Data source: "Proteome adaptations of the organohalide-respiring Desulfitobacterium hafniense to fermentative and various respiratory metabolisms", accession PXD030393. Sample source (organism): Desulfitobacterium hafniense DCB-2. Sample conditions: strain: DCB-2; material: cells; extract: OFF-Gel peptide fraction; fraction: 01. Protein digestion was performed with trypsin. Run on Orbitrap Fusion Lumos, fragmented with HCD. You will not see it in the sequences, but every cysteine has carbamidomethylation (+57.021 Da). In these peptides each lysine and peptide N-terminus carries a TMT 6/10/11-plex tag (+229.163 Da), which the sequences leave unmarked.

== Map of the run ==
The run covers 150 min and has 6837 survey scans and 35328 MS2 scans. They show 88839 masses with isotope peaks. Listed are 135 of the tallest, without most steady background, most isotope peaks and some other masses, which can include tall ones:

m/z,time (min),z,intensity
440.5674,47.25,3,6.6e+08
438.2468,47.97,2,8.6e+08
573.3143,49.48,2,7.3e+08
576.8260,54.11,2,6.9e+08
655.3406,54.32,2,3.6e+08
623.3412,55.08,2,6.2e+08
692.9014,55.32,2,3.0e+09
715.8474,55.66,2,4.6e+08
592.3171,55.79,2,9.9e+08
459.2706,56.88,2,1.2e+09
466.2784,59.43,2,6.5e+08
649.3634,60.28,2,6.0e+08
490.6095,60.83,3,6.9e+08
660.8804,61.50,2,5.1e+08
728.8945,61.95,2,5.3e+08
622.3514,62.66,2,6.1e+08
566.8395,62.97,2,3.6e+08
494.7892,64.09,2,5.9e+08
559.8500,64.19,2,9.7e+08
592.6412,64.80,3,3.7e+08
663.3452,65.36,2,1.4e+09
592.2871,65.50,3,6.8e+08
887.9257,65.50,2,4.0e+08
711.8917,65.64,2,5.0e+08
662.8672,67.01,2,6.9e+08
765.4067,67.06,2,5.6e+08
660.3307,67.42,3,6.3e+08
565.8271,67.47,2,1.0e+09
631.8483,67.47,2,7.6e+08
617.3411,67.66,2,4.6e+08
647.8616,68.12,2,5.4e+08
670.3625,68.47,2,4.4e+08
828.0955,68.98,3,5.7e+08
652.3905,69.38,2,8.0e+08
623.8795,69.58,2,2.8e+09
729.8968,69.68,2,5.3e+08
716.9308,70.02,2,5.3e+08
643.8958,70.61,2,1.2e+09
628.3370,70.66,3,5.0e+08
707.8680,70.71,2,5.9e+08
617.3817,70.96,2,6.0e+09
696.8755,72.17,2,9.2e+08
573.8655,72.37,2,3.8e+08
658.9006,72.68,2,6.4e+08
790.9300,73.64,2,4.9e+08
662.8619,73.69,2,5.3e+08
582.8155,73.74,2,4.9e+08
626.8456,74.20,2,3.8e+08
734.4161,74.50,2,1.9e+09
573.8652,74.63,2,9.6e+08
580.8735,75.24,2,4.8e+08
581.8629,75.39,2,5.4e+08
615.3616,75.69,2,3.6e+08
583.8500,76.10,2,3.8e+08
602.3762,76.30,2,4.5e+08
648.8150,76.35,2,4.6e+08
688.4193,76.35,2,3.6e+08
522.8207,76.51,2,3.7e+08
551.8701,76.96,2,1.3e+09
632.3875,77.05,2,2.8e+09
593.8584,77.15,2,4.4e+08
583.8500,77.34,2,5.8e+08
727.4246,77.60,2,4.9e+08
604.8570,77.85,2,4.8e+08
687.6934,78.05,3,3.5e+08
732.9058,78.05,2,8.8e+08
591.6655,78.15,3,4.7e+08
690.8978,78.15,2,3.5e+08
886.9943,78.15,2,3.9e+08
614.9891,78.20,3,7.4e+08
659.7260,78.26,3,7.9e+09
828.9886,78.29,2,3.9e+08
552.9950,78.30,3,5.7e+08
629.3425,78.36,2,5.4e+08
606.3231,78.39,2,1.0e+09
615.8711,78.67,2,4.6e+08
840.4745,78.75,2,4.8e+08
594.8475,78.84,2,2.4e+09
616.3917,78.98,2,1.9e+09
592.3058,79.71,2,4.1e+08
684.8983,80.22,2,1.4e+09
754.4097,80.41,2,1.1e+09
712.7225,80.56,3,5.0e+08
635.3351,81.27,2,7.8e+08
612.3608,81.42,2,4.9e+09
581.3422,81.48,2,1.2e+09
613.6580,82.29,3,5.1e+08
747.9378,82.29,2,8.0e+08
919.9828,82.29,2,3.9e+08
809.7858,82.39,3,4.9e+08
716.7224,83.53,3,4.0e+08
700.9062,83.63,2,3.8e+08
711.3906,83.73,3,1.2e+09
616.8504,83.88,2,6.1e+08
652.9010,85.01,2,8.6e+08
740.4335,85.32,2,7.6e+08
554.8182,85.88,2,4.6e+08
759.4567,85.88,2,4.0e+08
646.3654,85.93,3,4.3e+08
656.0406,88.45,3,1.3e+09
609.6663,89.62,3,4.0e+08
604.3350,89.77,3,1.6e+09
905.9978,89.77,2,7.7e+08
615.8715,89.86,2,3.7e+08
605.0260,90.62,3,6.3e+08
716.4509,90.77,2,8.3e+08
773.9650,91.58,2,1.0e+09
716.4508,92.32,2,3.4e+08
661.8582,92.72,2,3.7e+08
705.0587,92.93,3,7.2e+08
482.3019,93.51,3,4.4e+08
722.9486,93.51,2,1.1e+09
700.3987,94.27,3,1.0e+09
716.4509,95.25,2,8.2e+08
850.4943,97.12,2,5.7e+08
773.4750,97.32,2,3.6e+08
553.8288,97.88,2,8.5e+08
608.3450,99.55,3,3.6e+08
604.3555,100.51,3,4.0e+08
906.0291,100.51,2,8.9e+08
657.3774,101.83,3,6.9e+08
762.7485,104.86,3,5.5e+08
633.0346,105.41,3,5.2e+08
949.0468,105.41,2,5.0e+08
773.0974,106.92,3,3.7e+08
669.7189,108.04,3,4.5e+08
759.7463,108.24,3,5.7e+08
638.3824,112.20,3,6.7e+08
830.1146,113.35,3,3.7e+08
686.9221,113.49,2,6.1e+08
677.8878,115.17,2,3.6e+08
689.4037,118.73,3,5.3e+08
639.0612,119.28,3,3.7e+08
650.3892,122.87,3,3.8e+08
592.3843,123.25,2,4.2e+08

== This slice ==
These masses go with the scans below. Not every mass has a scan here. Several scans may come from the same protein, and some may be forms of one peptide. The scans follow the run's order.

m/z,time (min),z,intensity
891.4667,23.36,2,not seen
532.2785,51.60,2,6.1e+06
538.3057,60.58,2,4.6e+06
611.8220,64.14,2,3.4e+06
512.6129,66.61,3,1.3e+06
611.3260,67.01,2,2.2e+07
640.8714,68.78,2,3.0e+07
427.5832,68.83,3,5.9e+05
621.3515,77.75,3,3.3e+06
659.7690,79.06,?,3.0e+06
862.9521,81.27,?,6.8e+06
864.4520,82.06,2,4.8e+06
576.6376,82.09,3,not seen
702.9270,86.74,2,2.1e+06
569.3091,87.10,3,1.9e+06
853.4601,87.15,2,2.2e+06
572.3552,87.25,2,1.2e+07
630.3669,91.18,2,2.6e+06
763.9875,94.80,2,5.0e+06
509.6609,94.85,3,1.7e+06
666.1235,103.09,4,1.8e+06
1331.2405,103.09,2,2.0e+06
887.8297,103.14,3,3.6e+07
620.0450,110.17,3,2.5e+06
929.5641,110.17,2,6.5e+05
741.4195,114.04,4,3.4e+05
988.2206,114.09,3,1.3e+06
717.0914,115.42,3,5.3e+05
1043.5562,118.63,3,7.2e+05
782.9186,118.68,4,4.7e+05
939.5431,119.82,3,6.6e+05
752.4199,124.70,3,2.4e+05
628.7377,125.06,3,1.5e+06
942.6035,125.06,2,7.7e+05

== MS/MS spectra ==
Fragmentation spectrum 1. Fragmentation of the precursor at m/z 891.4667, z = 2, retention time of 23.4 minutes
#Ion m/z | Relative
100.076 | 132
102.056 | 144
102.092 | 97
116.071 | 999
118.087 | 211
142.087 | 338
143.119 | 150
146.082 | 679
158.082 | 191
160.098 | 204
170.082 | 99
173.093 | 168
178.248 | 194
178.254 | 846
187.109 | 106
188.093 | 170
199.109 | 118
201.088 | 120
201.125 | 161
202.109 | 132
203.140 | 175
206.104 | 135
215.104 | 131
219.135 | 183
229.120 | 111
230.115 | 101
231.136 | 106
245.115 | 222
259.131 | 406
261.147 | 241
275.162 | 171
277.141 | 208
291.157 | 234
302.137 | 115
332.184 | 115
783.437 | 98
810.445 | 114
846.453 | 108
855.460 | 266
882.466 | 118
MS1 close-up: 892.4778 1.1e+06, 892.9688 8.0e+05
Interpretation: not identified

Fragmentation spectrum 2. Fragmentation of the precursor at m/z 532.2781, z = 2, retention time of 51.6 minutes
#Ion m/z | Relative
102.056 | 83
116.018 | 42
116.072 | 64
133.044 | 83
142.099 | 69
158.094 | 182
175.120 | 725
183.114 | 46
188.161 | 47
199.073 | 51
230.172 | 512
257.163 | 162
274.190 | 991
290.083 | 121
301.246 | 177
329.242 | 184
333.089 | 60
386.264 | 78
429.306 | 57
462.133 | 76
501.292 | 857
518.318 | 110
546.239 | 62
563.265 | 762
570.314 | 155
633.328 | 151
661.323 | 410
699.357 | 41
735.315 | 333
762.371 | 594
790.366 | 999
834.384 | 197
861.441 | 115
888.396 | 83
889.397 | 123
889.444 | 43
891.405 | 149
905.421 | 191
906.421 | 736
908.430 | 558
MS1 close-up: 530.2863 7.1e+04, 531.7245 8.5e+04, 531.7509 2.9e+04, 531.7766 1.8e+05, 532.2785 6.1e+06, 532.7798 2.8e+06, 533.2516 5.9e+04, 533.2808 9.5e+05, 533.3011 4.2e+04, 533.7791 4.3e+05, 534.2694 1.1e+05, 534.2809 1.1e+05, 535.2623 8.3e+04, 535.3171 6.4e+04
Interpretation: VGDCEVR, 0.99
Explained peaks:
790.366 → b5
274.190 → y2
501.292 → b3
563.265 → y4
175.120 → y1
762.371 → a5
230.172 → cleaved tag
661.323 → b4
735.315 → y6
329.242 → b1
158.094 → y1-NH3
301.246 → a1
257.163 → y2-NH3
633.328 → a4
290.083 → internal-CE
861.441 → a6
102.056 → Imm-E
133.044 → Imm-C(cam)
386.264 → b2
462.133 → internal-GDCE
546.239 → y4-NH3
333.089 → internal-GDC
889.444 → b6

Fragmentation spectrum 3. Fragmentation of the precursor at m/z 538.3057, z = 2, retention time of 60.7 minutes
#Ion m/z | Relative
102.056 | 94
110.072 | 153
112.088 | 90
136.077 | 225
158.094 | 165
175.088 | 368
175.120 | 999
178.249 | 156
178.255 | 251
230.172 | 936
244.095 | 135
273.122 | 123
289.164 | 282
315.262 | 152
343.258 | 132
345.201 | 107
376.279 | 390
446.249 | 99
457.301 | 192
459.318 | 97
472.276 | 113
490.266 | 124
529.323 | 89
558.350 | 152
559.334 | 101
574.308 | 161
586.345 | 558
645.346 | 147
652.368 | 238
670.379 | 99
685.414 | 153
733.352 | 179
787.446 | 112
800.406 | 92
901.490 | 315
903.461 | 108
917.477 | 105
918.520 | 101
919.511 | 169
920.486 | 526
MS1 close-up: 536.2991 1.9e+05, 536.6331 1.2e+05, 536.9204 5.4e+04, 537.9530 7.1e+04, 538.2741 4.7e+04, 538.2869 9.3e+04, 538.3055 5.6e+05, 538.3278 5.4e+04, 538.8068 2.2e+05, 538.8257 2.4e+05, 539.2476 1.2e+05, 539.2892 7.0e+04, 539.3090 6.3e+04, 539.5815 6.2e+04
Interpretation: INEVTDR, 0.95
Explained peaks:
175.120 → y1
230.172 → cleaved tag
586.345 → b3
901.490 → b6
457.301 → b2
733.352 → y6
158.094 → y1-NH3
685.414 → b4
315.262 → a1
558.350 → a3
343.258 → b1
490.266 → y4
273.122 → y2-NH3
102.056 → Imm-E
112.088 → Imm-R-NH3

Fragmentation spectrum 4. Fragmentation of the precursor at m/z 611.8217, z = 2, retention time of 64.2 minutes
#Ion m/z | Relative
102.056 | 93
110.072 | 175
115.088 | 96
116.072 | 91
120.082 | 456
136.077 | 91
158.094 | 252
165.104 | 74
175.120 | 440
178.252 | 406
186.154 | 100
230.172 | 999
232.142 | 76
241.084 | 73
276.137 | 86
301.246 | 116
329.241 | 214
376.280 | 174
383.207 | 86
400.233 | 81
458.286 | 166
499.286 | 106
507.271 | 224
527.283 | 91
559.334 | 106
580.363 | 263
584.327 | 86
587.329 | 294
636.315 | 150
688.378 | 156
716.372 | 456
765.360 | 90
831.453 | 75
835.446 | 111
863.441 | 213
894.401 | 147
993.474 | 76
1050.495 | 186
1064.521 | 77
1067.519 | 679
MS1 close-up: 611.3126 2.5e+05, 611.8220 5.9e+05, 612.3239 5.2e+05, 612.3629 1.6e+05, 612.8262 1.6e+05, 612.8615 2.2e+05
Interpretation: VEEEFQGR, 0.99
Explained peaks:
230.172 → cleaved tag
716.372 → b4
120.082 → Imm-F
175.120 → y1
587.329 → b3
158.094 → y1-NH3
507.271 → y4
329.241 → b1
863.441 → b5
458.286 → b2
688.378 → a4
636.315 → y5
894.401 → y7
301.246 → a1
835.446 → a5
559.334 → a3
102.056 → Imm-E
765.360 → y6
276.137 → internal-FQ
232.142 → y2

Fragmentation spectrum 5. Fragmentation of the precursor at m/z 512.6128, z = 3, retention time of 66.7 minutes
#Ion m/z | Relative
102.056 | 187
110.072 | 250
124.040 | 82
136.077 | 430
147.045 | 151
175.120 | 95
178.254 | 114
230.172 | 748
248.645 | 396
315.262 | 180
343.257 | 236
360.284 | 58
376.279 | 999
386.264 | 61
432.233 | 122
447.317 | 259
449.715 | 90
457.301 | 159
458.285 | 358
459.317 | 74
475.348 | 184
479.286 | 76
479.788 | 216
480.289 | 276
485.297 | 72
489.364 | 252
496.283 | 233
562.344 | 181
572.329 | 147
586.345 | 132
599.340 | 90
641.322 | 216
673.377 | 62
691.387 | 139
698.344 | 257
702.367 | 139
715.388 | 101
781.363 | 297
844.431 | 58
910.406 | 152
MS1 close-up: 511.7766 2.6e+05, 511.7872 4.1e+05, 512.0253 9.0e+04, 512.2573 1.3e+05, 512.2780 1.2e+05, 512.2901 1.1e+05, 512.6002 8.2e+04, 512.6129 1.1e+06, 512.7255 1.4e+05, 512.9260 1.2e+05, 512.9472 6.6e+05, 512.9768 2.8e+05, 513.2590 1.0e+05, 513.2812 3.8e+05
Interpretation: SDFSDEHLK, 0.99
Explained peaks:
376.279 → y1
230.172 → cleaved tag
781.363 → b5
489.364 → y2
110.072 → Imm-H
102.056 → Imm-E
910.406 → b6
432.233 → b2

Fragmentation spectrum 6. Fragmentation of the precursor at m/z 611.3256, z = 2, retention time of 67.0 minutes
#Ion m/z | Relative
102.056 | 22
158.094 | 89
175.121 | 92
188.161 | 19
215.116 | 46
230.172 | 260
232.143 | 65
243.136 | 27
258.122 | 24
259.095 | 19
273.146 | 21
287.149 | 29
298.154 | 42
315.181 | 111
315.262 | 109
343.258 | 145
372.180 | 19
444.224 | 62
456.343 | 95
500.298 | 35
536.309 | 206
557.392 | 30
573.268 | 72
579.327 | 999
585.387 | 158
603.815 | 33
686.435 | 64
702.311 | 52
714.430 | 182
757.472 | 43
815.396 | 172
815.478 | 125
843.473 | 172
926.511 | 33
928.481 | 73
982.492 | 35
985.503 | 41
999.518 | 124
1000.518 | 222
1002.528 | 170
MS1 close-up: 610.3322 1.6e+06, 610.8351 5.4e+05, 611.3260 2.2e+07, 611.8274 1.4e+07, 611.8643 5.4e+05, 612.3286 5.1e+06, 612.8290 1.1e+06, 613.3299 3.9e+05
Interpretation: ILEEEM[Oxidation]GR, 0.99
Explained peaks:
579.327 → p-CH4SO++
230.172 → cleaved tag
714.430 → b4
815.396 → y7-CH4SO
843.473 → b5
585.387 → b3
343.258 → b1
815.478 → a5
315.181 → y3-CH4SO
315.262 → a1
456.343 → b2
175.121 → y1
158.094 → y1-NH3
573.268 → y5-CH4SO
232.143 → y2
686.435 → a4
444.224 → y4-CH4SO
702.311 → y6-CH4SO
215.116 → y2-NH3
926.511 → b6-CH4SO
557.392 → a3
102.056 → Imm-E
372.180 → internal-LEE

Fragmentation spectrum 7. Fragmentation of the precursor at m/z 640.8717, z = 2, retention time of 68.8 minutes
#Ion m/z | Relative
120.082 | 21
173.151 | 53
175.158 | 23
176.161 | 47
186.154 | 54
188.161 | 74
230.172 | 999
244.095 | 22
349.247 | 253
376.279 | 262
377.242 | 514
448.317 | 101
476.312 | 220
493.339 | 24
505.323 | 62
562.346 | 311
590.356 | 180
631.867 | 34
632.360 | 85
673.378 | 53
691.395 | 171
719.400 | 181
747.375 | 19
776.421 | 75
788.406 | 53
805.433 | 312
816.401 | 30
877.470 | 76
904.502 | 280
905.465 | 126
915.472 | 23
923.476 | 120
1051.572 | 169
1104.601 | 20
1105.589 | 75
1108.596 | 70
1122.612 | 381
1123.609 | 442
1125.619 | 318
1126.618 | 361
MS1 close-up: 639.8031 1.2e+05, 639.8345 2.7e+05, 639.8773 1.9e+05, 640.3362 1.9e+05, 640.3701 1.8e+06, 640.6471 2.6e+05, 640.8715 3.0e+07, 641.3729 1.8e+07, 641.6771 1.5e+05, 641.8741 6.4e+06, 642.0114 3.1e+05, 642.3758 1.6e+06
Interpretation: FVNEGEK, 0.99
Explained peaks:
230.172 → cleaved tag
377.242 → b1
805.433 → y5
562.346 → y3
904.502 → y6
376.279 → y1
349.247 → a1
476.312 → b2
719.400 → b4
590.356 → b3
691.395 → y4
905.465 → b6
448.317 → a2
632.360 → p-NH3++
877.470 → a6
776.421 → b5
505.323 → y2
788.406 → y5-NH3
673.378 → y4-H2O
631.867 → p-H2O++
244.095 → internal-NE
120.082 → Imm-F

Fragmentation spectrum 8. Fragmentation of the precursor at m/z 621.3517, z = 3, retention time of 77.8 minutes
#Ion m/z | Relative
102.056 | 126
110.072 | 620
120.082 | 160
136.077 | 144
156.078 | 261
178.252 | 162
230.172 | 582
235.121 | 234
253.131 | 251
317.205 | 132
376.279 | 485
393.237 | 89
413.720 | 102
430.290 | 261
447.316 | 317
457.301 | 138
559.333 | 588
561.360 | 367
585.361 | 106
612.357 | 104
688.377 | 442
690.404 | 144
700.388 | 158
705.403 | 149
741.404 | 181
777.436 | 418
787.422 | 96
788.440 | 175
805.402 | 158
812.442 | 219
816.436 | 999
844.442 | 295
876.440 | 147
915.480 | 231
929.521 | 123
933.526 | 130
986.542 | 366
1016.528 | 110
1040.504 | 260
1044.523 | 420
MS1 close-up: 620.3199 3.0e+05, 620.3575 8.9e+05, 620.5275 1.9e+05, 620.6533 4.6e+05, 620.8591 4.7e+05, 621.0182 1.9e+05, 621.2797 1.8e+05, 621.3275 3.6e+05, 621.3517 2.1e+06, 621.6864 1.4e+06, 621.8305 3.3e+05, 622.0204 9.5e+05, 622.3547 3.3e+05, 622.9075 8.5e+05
Interpretation: SIEEQIGVSENAK, 0.99
Explained peaks:
816.436 → b5
559.333 → b3
230.172 → cleaved tag
376.279 → y1
688.377 → b4
777.436 → y5
561.360 → y3
986.542 → b7
447.316 → y2
430.290 → b2
788.440 → a5
690.404 → y4
317.205 → b1
933.526 → y7
102.056 → Imm-E
929.521 → b6

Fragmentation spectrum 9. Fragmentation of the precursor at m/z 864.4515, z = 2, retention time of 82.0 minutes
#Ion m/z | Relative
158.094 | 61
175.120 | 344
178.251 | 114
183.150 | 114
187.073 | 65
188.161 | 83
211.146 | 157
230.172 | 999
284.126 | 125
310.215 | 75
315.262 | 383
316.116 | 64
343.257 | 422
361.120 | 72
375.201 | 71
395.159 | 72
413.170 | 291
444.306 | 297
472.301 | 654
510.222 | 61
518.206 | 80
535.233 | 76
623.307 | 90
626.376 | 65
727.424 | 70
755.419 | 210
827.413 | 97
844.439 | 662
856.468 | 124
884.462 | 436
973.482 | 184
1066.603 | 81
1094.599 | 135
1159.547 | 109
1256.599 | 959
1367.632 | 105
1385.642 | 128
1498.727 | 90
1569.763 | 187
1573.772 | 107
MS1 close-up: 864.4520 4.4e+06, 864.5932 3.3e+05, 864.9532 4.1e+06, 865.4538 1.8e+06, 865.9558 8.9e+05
Interpretation: LEPGEEPLVCAER, 0.99
Explained peaks:
230.172 → cleaved tag
1256.599 → y11
844.439 → y7
472.301 → b2
884.462 → b6
343.257 → b1
315.262 → a1
175.120 → y1
444.306 → a2
413.170 → internal-EPGE
755.419 → b5
973.482 → y8
211.146 → internal-PL
1094.599 → b8
1385.642 → y12
284.126 → internal-EPG
856.468 → a6
183.150 → internal-PL-CO
1159.547 → y10
1367.632 → y12-H2O
827.413 → y7-NH3
623.307 → internal-PGEEPL
1066.603 → a8
518.206 → y4-NH3
535.233 → y4
310.215 → internal-PLV
361.120 → internal-CAE
375.201 → y3
727.424 → a5
626.376 → b4
187.073 → internal-GE
316.116 → internal-GEE
510.222 → internal-PGEEP
158.094 → y1-NH3

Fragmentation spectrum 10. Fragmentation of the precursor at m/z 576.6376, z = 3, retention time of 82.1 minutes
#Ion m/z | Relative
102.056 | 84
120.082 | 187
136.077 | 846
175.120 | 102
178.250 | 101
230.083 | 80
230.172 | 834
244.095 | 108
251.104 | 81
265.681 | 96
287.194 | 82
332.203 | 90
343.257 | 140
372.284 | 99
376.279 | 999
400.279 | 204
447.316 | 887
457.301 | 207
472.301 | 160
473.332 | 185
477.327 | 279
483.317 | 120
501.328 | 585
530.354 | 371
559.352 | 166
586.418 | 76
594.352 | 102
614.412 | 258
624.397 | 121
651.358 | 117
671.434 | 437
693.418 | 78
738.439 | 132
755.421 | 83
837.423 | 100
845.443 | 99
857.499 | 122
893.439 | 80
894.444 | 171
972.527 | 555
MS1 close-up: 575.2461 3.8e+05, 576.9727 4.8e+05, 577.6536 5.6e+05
The same neutral mass as scan 9, in a different charge state and at about the same time. Recurring here: scan 9's b1, b2, b5 and y1.
Interpretation: LEPGEEPLVCAER, 0.90
Explained peaks:
230.172 → cleaved tag
472.301 → b2
343.257 → b1
175.120 → y1
102.056 → Imm-E
755.421 → b5

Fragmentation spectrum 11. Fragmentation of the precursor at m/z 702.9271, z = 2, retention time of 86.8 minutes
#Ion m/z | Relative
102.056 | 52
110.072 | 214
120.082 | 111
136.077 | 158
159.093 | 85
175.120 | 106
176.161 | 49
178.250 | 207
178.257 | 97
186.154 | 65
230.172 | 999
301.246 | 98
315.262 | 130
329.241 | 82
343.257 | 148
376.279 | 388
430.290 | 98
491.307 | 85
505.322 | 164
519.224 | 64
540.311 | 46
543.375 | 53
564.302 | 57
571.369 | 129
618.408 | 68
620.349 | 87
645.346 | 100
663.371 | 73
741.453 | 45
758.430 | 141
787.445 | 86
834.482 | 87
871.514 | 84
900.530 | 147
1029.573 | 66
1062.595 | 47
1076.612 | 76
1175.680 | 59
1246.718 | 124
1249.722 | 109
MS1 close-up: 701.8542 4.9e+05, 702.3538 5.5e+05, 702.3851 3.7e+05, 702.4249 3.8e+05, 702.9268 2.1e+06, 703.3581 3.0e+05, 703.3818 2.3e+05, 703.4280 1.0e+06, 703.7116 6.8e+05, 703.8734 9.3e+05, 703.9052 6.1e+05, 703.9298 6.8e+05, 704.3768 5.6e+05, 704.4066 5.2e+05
Interpretation: VTLLEDEK, 0.99
Explained peaks:
230.172 → cleaved tag
376.279 → y1
505.322 → y2
900.530 → b6
301.246 → a1
430.290 → b2
620.349 → y3
329.241 → b1
1076.612 → y7
1029.573 → b7
543.375 → b3
102.056 → Imm-E

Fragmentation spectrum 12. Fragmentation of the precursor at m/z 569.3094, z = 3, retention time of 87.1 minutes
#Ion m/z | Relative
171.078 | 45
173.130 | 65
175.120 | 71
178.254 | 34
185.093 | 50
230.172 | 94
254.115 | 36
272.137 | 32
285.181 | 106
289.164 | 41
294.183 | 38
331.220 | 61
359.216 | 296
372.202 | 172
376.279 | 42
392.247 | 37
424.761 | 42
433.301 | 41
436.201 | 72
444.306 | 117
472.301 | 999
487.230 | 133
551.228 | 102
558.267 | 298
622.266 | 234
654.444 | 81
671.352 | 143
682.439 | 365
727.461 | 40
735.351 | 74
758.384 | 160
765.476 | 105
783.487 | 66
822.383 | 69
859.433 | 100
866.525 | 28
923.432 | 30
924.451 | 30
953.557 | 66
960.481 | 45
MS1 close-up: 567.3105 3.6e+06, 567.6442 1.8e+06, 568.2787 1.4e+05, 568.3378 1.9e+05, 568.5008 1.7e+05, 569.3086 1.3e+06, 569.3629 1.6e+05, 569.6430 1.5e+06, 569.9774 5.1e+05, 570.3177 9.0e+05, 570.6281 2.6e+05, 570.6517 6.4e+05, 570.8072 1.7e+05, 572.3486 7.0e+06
Interpretation: EIPLTTSLADM[Oxidation]NR, 0.99
Explained peaks:
472.301 → b2
682.439 → b4
558.267 → y5-CH4SO
359.216 → b1
622.266 → y5
372.202 → y3-CH4SO
758.384 → y7-CH4SO
671.352 → y6-CH4SO
487.230 → y4-CH4SO
444.306 → a2
765.476 → b5-H2O
551.228 → y4
859.433 → y8-CH4SO
230.172 → cleaved tag
654.444 → a4
735.351 → y6
436.201 → y3
175.120 → y1
822.383 → y7
953.557 → b7-H2O
783.487 → b5
331.220 → a1
960.481 → y9-CH4SO
289.164 → y2
272.137 → y2-NH3
923.432 → y8
866.525 → b6-H2O

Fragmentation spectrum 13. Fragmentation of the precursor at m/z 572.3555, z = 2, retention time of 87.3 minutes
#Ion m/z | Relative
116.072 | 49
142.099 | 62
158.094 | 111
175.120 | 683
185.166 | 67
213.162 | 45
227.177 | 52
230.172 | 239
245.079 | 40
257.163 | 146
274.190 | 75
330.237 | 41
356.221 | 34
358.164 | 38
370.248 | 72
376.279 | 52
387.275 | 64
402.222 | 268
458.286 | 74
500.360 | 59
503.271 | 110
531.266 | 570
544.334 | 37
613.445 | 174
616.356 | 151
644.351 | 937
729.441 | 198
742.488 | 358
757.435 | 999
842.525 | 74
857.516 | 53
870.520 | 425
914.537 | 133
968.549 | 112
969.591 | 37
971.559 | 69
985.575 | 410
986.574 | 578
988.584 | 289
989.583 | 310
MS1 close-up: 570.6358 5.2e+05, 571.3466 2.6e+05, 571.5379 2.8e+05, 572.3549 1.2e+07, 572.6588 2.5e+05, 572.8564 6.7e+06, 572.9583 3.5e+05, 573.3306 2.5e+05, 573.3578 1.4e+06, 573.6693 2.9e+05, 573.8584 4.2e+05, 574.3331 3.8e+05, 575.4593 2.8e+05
Interpretation: GDELLLVR, 0.99
Explained peaks:
757.435 → b5
644.351 → b4
175.120 → y1
531.266 → b3
870.520 → b6
742.488 → y6
402.222 → b2
230.172 → cleaved tag
729.441 → a5
613.445 → y5
616.356 → a4
257.163 → y2-NH3
158.094 → y1-NH3
503.271 → a3
274.190 → y2
842.525 → a6
370.248 → y3-NH3
185.166 → internal-LV-CO
387.275 → y3
500.360 → y4
857.516 → y7
227.177 → internal-LL
213.162 → internal-LV
245.079 → internal-DE
358.164 → internal-DEL
969.591 → b7
356.221 → internal-ELL

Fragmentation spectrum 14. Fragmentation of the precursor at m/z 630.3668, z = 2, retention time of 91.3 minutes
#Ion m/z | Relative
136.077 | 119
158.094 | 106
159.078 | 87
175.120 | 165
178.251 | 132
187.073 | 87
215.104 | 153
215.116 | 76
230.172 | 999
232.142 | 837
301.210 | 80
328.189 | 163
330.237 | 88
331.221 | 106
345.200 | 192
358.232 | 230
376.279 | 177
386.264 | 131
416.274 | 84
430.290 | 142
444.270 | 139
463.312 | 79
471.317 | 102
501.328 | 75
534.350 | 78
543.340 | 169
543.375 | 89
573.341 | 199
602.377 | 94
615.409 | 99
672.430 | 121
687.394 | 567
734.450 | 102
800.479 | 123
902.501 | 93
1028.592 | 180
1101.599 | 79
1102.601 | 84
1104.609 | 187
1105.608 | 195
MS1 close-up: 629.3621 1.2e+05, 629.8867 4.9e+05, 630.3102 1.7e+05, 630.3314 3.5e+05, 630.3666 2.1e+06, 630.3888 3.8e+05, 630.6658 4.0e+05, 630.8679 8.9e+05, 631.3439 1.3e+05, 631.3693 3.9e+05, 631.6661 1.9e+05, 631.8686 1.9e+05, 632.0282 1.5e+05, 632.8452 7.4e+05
Interpretation: QLTDILDGR, 0.99
Explained peaks:
230.172 → cleaved tag
232.142 → y2
687.394 → b4
358.232 → b1
573.341 → y5
1028.592 → b7
175.120 → y1
800.479 → b5
158.094 → y1-NH3
471.317 → b2
902.501 → y8
330.237 → a1
215.116 → y2-NH3

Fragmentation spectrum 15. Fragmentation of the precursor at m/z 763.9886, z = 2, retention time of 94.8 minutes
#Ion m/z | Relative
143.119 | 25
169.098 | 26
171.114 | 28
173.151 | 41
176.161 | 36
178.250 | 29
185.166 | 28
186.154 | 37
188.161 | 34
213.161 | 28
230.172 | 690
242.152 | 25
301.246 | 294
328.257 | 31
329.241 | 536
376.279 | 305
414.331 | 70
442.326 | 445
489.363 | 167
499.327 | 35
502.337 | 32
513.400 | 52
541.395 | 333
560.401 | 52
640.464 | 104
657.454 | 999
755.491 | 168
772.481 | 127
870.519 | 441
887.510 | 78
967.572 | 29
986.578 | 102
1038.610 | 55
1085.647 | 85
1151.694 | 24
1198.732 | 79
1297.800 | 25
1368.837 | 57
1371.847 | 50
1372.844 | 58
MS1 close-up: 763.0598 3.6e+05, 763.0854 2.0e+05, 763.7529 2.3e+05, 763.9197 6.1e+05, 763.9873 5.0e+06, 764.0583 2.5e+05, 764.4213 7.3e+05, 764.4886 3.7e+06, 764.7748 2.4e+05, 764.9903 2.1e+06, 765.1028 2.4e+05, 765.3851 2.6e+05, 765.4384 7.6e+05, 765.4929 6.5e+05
Interpretation: VIVVDDPALK, 0.99
Explained peaks:
657.454 → y4
230.172 → cleaved tag
329.241 → b1
442.326 → b2
870.519 → b6
541.395 → b3
376.279 → y1
301.246 → a1
755.491 → b5
489.363 → y2
772.481 → y5
640.464 → b4
986.578 → y7
1085.647 → y8
1198.732 → y9
887.510 → y6
414.331 → a2
1038.610 → b8
513.400 → a3
560.401 → y3
967.572 → b7
213.161 → internal-IV
185.166 → internal-IV-CO
169.098 → internal-PA
1151.694 → b9

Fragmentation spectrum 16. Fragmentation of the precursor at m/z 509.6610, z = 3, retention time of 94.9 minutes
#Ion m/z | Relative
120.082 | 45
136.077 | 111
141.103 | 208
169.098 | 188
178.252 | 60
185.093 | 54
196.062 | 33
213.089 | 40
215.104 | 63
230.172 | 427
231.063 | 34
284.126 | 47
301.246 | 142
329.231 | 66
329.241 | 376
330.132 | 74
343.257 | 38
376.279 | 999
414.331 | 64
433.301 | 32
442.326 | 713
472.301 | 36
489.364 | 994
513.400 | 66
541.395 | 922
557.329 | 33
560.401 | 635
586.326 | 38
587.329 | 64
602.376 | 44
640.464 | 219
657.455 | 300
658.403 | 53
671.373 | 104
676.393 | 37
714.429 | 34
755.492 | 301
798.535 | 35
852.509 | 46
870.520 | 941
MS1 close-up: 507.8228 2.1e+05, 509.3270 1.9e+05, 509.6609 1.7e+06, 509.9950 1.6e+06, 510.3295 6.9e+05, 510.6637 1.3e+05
Same neutral mass as scan 15, at another charge and at about the same time. Recurring here: that scan's b3, b4, b5, b6, y1, y2, y3 and y4.
Interpretation: VIVVDDPALK, 0.99
Explained peaks:
376.279 → y1
489.364 → y2
870.520 → b6
541.395 → b3
442.326 → b2
560.401 → y3
230.172 → cleaved tag
329.241 → b1
755.492 → b5
657.455 → y4
640.464 → b4
141.103 → internal-PA-CO
169.098 → internal-PA
301.246 → a1
330.132 → internal-VDD
513.400 → a3
329.231 → y4++
414.331 → a2
215.104 → internal-VD
185.093 → internal-DP-CO
284.126 → internal-DPA
852.509 → b6-H2O
213.089 → internal-DP
231.063 → internal-DD

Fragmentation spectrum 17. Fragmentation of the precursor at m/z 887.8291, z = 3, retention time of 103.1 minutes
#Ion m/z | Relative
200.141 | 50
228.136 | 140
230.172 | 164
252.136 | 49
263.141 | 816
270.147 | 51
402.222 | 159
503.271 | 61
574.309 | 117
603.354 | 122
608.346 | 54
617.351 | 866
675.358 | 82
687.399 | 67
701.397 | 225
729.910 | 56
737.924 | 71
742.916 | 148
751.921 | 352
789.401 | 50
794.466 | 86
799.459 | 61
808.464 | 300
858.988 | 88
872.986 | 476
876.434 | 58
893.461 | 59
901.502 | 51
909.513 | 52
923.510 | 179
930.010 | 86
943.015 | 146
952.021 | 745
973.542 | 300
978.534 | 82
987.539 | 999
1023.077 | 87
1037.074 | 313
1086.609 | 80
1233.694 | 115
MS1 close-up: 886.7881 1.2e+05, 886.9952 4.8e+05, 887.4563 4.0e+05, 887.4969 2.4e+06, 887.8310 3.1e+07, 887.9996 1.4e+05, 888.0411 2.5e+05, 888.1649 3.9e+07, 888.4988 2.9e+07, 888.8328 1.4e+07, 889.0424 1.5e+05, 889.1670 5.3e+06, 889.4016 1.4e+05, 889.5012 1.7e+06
Interpretation: GDTATGGSKPATLETGAVVQVPF, 0.99
Explained peaks:
987.539 → b17++
617.351 → b9++
263.141 → y2
952.021 → b16++
872.986 → b14++
751.921 → b12++
1037.074 → b18++
808.464 → b13++
701.397 → b11++
923.510 → b15++
230.172 → cleaved tag
402.222 → b2
742.916 → b12-H2O++
943.015 → b16-H2O++
228.136 → internal-VQ
574.309 → b4
1233.694 → b9
978.534 → b17-H2O++
675.358 → b5
1086.609 → b19++
799.459 → b13-H2O++
503.271 → b3
876.434 → b8
608.346 → b9-H2O++
270.147 → internal-PAT
200.141 → internal-VQ-CO
789.401 → b7
252.136 → internal-PAT-H2O

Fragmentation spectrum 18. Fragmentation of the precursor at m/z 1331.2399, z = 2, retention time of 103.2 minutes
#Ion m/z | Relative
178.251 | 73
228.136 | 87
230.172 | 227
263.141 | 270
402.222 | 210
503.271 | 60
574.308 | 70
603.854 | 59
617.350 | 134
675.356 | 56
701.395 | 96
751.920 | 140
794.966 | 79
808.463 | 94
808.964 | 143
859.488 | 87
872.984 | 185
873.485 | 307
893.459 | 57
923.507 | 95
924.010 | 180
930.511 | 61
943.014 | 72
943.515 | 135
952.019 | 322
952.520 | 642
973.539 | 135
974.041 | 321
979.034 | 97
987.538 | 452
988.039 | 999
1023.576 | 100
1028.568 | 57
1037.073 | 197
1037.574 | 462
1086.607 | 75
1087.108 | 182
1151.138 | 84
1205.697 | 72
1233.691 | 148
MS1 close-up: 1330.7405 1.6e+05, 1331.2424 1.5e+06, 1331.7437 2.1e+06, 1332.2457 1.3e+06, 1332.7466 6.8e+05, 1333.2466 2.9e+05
The same neutral mass as scan 17, in a different charge state and at about the same time. The peaks in common include that scan's b13++, b14++, b15++, b16++, b17++, b18++, b19++ and y2.
Interpretation: GDTATGGSKPATLETGAVVQVPF, 0.99
Explained peaks:
988.039 → b17++ iso1
952.520 → b16++ iso1
1037.574 → b18++ iso1
987.538 → b17++
952.019 → b16++
873.485 → b14++ iso1
263.141 → y2
230.172 → cleaved tag
402.222 → b2
1037.073 → b18++
872.984 → b14++
1087.108 → b19++ iso1
924.010 → b15++ iso1
1233.691 → b9
808.964 → b13++ iso1
751.920 → b12++
943.515 → b16-H2O++ iso1
701.395 → b11++
923.507 → b15++
808.463 → b13++
228.136 → internal-GAV
1086.607 → b19++
943.014 → b16-H2O++
1205.697 → a9
574.308 → b4
503.271 → b3
1028.568 → b18-NH3++
675.356 → b5

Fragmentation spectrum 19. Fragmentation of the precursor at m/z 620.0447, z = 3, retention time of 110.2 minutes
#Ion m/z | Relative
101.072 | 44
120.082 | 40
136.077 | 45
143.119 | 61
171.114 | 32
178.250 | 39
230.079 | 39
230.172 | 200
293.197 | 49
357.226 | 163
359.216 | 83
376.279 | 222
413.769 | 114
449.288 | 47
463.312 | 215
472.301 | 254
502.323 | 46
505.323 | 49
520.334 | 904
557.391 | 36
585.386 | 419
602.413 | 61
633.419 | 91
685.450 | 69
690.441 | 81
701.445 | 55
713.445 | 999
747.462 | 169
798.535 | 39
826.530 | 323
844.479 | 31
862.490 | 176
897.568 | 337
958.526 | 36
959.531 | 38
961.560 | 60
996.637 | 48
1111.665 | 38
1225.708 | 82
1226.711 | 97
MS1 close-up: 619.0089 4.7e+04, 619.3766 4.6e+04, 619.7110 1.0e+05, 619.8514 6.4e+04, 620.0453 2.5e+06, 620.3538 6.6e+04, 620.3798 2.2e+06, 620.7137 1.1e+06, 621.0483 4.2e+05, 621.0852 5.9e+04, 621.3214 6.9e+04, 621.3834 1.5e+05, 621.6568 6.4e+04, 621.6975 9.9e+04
Interpretation: ELLQLAVDGGIGSK, 0.99
Explained peaks:
713.445 → b4
520.334 → y3
585.386 → b3
897.568 → b6
826.530 → b5
472.301 → b2
376.279 → y1
463.312 → y2
230.172 → cleaved tag
862.490 → y7
747.462 → y6
1226.711 → b10 iso1
633.419 → y4
359.216 → b1
1225.708 → b10
690.441 → y5
685.450 → a4
143.119 → internal-AV-CO
961.560 → y8
996.637 → b7
502.323 → y3-H2O
101.072 → Imm-Q
230.079 → internal-DGG
798.535 → a5
1111.665 → b8
557.391 → a3
171.114 → internal-AV
844.479 → y7-H2O

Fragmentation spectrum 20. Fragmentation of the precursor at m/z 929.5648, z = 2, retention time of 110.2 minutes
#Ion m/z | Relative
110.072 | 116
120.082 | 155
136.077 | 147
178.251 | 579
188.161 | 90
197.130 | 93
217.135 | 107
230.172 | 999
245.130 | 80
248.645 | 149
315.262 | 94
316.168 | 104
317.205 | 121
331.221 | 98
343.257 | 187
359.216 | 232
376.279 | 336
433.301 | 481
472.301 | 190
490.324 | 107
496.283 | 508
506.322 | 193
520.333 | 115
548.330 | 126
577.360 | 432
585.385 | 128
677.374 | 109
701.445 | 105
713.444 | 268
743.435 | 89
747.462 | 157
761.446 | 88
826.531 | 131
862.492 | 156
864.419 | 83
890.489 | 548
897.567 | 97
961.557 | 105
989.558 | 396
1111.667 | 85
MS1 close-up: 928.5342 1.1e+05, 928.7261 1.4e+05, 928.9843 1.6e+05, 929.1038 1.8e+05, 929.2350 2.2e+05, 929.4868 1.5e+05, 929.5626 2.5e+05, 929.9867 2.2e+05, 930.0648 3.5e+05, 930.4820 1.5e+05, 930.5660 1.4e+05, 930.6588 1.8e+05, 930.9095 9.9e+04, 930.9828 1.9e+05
The same neutral mass as scan 19, at another charge and at about the same time. The peaks in common include scan 19's b5, b6, b8, y1, y3, y6, y7 and y8.
Interpretation: ELLQLAVDGGIGSK, 0.95
Explained peaks:
230.172 → cleaved tag
376.279 → y1
713.444 → b4
359.216 → b1
472.301 → b2
747.462 → y6
862.492 → y7
826.531 → b5
585.385 → b3
520.333 → y3
961.557 → y8
331.221 → a1
897.567 → b6
1111.667 → b8

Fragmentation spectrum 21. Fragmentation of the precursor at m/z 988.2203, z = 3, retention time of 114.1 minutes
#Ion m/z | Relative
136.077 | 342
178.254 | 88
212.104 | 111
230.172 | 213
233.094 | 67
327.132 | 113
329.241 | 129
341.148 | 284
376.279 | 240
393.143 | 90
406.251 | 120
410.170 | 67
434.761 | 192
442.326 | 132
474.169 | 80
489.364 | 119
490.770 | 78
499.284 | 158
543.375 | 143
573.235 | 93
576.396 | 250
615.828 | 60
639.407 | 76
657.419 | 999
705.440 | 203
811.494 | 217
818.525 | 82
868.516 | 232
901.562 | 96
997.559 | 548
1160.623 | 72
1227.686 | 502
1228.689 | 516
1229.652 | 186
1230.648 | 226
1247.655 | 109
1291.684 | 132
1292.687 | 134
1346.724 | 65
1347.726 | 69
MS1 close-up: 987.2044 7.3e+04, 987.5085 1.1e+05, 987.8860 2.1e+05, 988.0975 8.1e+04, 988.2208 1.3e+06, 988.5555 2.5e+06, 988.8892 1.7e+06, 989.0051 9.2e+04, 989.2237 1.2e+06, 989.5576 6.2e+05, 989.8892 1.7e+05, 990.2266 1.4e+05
Interpretation: VITNPGGEYSVVLIPNDM[Oxidation]IESLK, 0.99
Explained peaks:
657.419 → b4
997.559 → b8
1228.689 → y9-CH4SO iso1
1227.686 → y9-CH4SO
136.077 → Imm-Y
341.148 → internal-PGGE
576.396 → y3
376.279 → y1
868.516 → b7
1230.648 → b10-H2O iso1
811.494 → b6
230.172 → cleaved tag
705.440 → y4
1229.652 → b10-H2O
543.375 → b3
1292.687 → y9 iso1
1291.684 → y9
442.326 → b2
329.241 → b1
489.364 → y2
327.132 → internal-PND
212.104 → internal-NP
1247.655 → b10
901.562 → y6-CH4SO
818.525 → y5
474.169 → internal-PNDM[Oxidation]
639.407 → b4-H2O
1160.623 → b9
1347.726 → b11 iso1
1346.724 → b11

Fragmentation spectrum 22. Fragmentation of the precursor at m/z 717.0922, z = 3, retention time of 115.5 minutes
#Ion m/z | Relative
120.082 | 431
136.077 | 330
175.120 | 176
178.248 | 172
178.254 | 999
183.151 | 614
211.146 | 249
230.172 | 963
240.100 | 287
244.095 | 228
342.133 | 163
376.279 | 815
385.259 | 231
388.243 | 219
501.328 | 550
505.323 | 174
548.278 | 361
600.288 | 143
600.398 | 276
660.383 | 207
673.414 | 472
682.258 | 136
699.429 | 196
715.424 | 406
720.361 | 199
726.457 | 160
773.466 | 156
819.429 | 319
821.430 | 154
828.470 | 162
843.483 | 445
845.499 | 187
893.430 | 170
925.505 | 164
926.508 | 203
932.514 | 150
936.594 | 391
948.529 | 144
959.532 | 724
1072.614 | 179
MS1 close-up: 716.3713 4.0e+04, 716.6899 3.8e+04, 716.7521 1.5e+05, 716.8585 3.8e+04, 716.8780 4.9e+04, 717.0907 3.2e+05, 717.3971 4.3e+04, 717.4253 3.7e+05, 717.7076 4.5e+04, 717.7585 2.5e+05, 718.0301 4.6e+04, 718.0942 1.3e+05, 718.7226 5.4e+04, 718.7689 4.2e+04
Interpretation: SALVDQLEQPIVLEPLR, 0.99
Explained peaks:
230.172 → cleaved tag
501.328 → b3
843.483 → b6
715.424 → b5
936.594 → y8
600.398 → b4
385.259 → y3
388.243 → b2
175.120 → y1
726.457 → y6

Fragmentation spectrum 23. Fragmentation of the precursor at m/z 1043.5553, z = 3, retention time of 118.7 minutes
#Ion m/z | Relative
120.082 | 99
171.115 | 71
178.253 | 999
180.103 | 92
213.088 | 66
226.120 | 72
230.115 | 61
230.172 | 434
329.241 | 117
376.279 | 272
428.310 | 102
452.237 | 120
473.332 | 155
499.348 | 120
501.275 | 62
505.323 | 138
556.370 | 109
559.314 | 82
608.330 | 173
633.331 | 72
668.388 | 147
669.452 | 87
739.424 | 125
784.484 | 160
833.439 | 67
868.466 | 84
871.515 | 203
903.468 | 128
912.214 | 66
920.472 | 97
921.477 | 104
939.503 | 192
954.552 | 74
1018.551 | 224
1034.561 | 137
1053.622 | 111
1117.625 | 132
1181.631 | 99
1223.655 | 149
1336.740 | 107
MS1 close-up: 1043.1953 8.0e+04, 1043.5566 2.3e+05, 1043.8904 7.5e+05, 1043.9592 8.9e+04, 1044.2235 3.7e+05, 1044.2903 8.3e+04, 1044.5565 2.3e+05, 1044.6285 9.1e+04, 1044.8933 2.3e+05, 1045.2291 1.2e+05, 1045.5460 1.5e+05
Interpretation: VVAGLDSM[Oxidation]VM[Oxidation]GETQILGQVAEAYEK, 0.99
Explained peaks:
230.172 → cleaved tag
376.279 → y1
1018.551 → b8
871.515 → b7
939.503 → y6
784.484 → b6
1223.655 → y9
668.388 → y3
505.323 → y2
1117.625 → b9
739.424 → y4
499.348 → b3
329.241 → b1
1053.622 → b9-CH4SO
556.370 → b4
1336.740 → y10
428.310 → b2
669.452 → b5
868.466 → y5
954.552 → b8-CH4SO
171.115 → internal-VA
230.115 → internal-TQ

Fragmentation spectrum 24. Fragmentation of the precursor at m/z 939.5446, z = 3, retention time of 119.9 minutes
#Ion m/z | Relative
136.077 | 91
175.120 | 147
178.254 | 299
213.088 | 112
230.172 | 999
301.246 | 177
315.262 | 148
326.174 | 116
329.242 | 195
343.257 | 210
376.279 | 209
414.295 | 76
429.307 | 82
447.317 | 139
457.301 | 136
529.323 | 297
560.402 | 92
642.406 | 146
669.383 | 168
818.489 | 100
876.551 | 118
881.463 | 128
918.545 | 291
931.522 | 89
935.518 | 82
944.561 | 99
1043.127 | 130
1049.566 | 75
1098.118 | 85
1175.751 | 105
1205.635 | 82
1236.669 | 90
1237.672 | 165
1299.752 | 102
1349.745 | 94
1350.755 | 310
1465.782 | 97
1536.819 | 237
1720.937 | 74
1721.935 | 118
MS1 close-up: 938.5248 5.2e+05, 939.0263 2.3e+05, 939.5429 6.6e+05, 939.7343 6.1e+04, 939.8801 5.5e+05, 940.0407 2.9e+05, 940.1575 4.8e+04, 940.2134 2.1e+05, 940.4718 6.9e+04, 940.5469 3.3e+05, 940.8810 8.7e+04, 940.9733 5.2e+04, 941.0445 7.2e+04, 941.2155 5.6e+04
Interpretation: VQM[Oxidation]EPDLLEEIVKEEIAK, 0.90
Explained peaks:
230.172 → cleaved tag
376.279 → y1
329.242 → b1
301.246 → a1
669.383 → b4-CH4SO
447.317 → y2
457.301 → b2
881.463 → b6-CH4SO
326.174 → internal-PDL
1175.751 → y6
818.489 → y5
560.402 → y3
429.307 → a2

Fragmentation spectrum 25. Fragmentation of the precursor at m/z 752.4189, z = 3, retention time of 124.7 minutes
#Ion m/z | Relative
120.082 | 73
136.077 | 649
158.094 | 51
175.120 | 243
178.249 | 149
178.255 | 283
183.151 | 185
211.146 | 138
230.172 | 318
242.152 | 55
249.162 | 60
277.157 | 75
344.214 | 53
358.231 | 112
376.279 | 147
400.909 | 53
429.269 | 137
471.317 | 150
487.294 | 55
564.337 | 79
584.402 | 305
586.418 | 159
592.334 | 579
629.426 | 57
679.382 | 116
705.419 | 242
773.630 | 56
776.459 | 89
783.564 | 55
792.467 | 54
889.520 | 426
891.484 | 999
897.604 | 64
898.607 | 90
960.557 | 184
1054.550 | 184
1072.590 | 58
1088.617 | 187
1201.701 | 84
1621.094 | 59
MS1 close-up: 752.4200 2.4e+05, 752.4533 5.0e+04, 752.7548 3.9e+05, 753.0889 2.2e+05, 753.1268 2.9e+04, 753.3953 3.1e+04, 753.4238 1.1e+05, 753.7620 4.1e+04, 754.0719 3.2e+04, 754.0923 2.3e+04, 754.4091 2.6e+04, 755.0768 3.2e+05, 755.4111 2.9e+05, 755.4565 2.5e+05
Interpretation: AAGYLADYLQAPILYLDR, 0.98
Explained peaks:
891.484 → b7
136.077 → Imm-Y
592.334 → b4
889.520 → y7
230.172 → cleaved tag
175.120 → y1
705.419 → b5
1088.617 → y9
183.151 → internal-PI-CO
1054.550 → b8
960.557 → y8
211.146 → internal-PI
429.269 → b3
679.382 → y5
776.459 → b6
1201.701 → y10
564.337 → a4
277.157 → internal-YL
249.162 → internal-YL-CO
487.294 → internal-PILY
242.152 → internal-LQ
792.467 → y6
158.094 → y1-NH3

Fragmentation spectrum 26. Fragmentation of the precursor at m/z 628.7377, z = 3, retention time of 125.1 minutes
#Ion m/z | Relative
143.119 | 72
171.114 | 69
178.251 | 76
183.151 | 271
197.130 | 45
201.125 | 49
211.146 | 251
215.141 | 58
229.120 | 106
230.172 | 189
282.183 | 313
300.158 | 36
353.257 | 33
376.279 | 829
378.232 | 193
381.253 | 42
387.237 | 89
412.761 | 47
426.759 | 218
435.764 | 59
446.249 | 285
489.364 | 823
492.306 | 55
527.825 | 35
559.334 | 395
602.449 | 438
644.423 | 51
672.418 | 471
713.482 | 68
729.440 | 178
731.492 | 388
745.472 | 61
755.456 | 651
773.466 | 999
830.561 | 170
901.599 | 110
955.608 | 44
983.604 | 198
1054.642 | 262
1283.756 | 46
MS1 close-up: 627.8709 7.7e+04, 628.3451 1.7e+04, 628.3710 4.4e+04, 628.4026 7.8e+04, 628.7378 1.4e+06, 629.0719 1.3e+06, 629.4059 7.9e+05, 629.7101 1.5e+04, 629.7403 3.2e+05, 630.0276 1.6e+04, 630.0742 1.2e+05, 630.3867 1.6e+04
Interpretation: TDLLTPLAVEILK, 0.99
Explained peaks:
773.466 → b5
376.279 → y1
489.364 → y2
755.456 → b5-H2O
672.418 → b4
602.449 → y3
559.334 → b3
731.492 → y4
282.183 → internal-PLA
446.249 → b2
183.151 → internal-PL-CO
1054.642 → b8
211.146 → internal-PL
983.604 → b7
230.172 → cleaved tag
830.561 → y5
901.599 → y6
229.120 → internal-DL
143.119 → internal-AV-CO
171.114 → internal-AV
713.482 → y4-H2O
745.472 → a5
215.141 → internal-LT
644.423 → a4
201.125 → internal-DL-CO
197.130 → internal-LT-H2O
955.608 → a7
381.253 → internal-PLAV
300.158 → internal-AVE

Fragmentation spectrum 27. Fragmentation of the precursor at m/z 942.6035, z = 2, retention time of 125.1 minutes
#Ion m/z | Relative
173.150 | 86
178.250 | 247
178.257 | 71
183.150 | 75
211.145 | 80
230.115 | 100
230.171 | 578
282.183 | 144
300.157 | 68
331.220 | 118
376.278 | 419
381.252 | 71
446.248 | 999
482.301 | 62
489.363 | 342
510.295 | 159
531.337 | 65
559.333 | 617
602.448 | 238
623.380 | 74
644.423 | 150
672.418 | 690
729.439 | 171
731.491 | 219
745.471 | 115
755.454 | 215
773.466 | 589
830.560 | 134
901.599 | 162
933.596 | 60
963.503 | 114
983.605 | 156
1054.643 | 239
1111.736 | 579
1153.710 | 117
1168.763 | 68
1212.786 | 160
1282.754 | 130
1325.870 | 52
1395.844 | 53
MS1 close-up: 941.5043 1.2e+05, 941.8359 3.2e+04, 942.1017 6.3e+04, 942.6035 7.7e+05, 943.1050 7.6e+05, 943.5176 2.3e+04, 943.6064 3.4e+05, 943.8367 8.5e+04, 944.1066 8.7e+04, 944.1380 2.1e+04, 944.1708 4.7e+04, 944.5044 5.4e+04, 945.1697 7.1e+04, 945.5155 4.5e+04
The same neutral mass as scan 26, in a different charge state and at about the same time. Recurring here: that scan's b7, b8, y1, y2, y3, y4, y5 and y6.
Interpretation: TDLLTPLAVEILK, 0.99
Explained peaks:
446.248 → b2
672.418 → b4
559.333 → b3
773.466 → b5
1111.736 → y8
230.171 → cleaved tag
376.278 → y1
489.363 → y2
1054.643 → b8
602.448 → y3
731.491 → y4
755.454 → b5-H2O
901.599 → y6
1212.786 → y9
510.295 → internal-PLAVE
983.605 → b7
644.423 → a4
282.183 → internal-PLA
830.560 → y5
1282.754 → b10
331.220 → b1
1153.710 → b9
745.471 → a5
211.145 → internal-PL
183.150 → internal-PL-CO
623.380 → internal-PLAVEI
381.252 → internal-PLAV
300.157 → internal-AVE
531.337 → a3
933.596 → p-H2O++
1395.844 → b11
1325.870 → y10

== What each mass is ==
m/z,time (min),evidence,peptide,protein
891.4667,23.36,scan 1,unlabelled,-
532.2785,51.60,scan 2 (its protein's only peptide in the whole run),VGDCEVR,Nickel import system ATP-binding protein NikD (B8G213) (rests on one peptide)
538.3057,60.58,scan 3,INEVTDR,"Putative serine protein kinase, PrkA (B8FYV6)"
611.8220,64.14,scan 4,VEEEFQGR,"Putative serine protein kinase, PrkA (B8FYV6)"
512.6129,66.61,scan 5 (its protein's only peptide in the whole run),SDFSDEHLK,Putative PAS/PAC sensor protein (B8FVN6) (rests on one peptide)
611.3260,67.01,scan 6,ILEEEM[Oxidation]GR,hemA
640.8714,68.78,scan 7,FVNEGEK,efp
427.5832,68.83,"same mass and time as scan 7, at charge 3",FVNEGEK,efp
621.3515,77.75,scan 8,SIEEQIGVSENAK,"Putative serine protein kinase, PrkA (B8FYV6)"
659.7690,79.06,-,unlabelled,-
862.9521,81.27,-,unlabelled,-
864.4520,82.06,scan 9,LEPGEEPLVCAER,NUDIX hydrolase (B8FQ21)
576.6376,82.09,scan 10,LEPGEEPLVCAER,NUDIX hydrolase (B8FQ21)
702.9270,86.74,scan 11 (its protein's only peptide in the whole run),VTLLEDEK,DUF3221 domain-containing protein (B8FYA8) (rests on one peptide)
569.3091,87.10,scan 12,EIPLTTSLADM[Oxidation]NR,succinate dehydrogenase (B8FW23)
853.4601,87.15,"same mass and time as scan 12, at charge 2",EIPLTTSLADM[Oxidation]NR,succinate dehydrogenase (B8FW23)
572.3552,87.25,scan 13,GDELLLVR,NUDIX hydrolase (B8FQ21)
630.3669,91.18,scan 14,QLTDILDGR,Cobalamin synthesis protein P47K (B8FR41)
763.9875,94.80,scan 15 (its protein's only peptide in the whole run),VIVVDDPALK,Electron transfer flavoprotein alpha/beta-subunit (B8FWN7) (rests on one peptide)
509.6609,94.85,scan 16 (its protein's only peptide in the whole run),VIVVDDPALK,Electron transfer flavoprotein alpha/beta-subunit (B8FWN7) (rests on one peptide)
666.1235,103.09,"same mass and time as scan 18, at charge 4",GDTATGGSKPATLETGAVVQVPF,efp
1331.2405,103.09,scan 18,GDTATGGSKPATLETGAVVQVPF,efp
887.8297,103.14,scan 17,GDTATGGSKPATLETGAVVQVPF,efp
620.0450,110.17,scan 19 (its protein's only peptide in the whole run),ELLQLAVDGGIGSK,CRISPR-associated endoribonuclease (B8FSG8) (rests on one peptide)
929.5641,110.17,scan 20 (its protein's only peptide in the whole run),ELLQLAVDGGIGSK,CRISPR-associated endoribonuclease (B8FSG8) (rests on one peptide)
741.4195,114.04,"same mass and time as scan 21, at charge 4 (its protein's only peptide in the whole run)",VITNPGGEYSVVLIPNDM[Oxidation]IESLK,AbrB family transcriptional regulator (B8FQS0) (rests on one peptide)
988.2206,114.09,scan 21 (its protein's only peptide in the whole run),VITNPGGEYSVVLIPNDM[Oxidation]IESLK,AbrB family transcriptional regulator (B8FQS0) (rests on one peptide)
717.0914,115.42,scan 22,SALVDQLEQPIVLEPLR,succinate dehydrogenase (B8FW23)
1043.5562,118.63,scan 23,VVAGLDSM[Oxidation]VM[Oxidation]GETQILGQVAEAYEK,hemA
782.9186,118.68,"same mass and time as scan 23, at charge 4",VVAGLDSM[Oxidation]VM[Oxidation]GETQILGQVAEAYEK,hemA
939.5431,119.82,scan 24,VQM[Oxidation]EPDLLEEIVKEEIAK,Cobalamin synthesis protein P47K (B8FR41)
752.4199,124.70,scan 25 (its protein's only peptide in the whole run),AAGYLADYLQAPILYLDR,N-acetylmuramoyl-L-alanine amidase (B8FWZ9) (rests on one peptide)
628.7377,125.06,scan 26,TDLLTPLAVEILK,Cobalamin synthesis protein P47K (B8FR41)
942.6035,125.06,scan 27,TDLLTPLAVEILK,Cobalamin synthesis protein P47K (B8FR41)

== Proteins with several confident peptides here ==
- Scans 3, 4 and 8: 3 peptides of Putative serine protein kinase, PrkA (Dhaf_3006, B8FYV6). These scans cover residues 174-181, 528-540 and 602-608 of its 633 residues.
- Scans 6 and 23: 2 peptides of Glutamyl-tRNA reductase (hemA, B8G2M3). These scans cover residues 103-127 and 324-331 of its 443 residues.
- Scans 7, 17 and 18: 2 peptides of Elongation factor P (efp, B8FQ76). These scans cover residues 142-171 of its 185 residues.
- Scans 9, 10 and 13: 2 peptides of NUDIX hydrolase (Dhaf_3464, B8FQ21). These scans cover residues 67-74 and 92-104 of its 190 residues.
- Scans 12 and 22: 2 peptides of succinate dehydrogenase (Dhaf_0745, B8FW23). These scans cover residues 85-101 and 225-237 of its 250 residues.
- Scans 14, 24, 26 and 27: 3 peptides of Cobalamin synthesis protein P47K (Dhaf_1916, B8FR41). These scans cover residues 129-137, 164-176 and 314-331 of its 363 residues.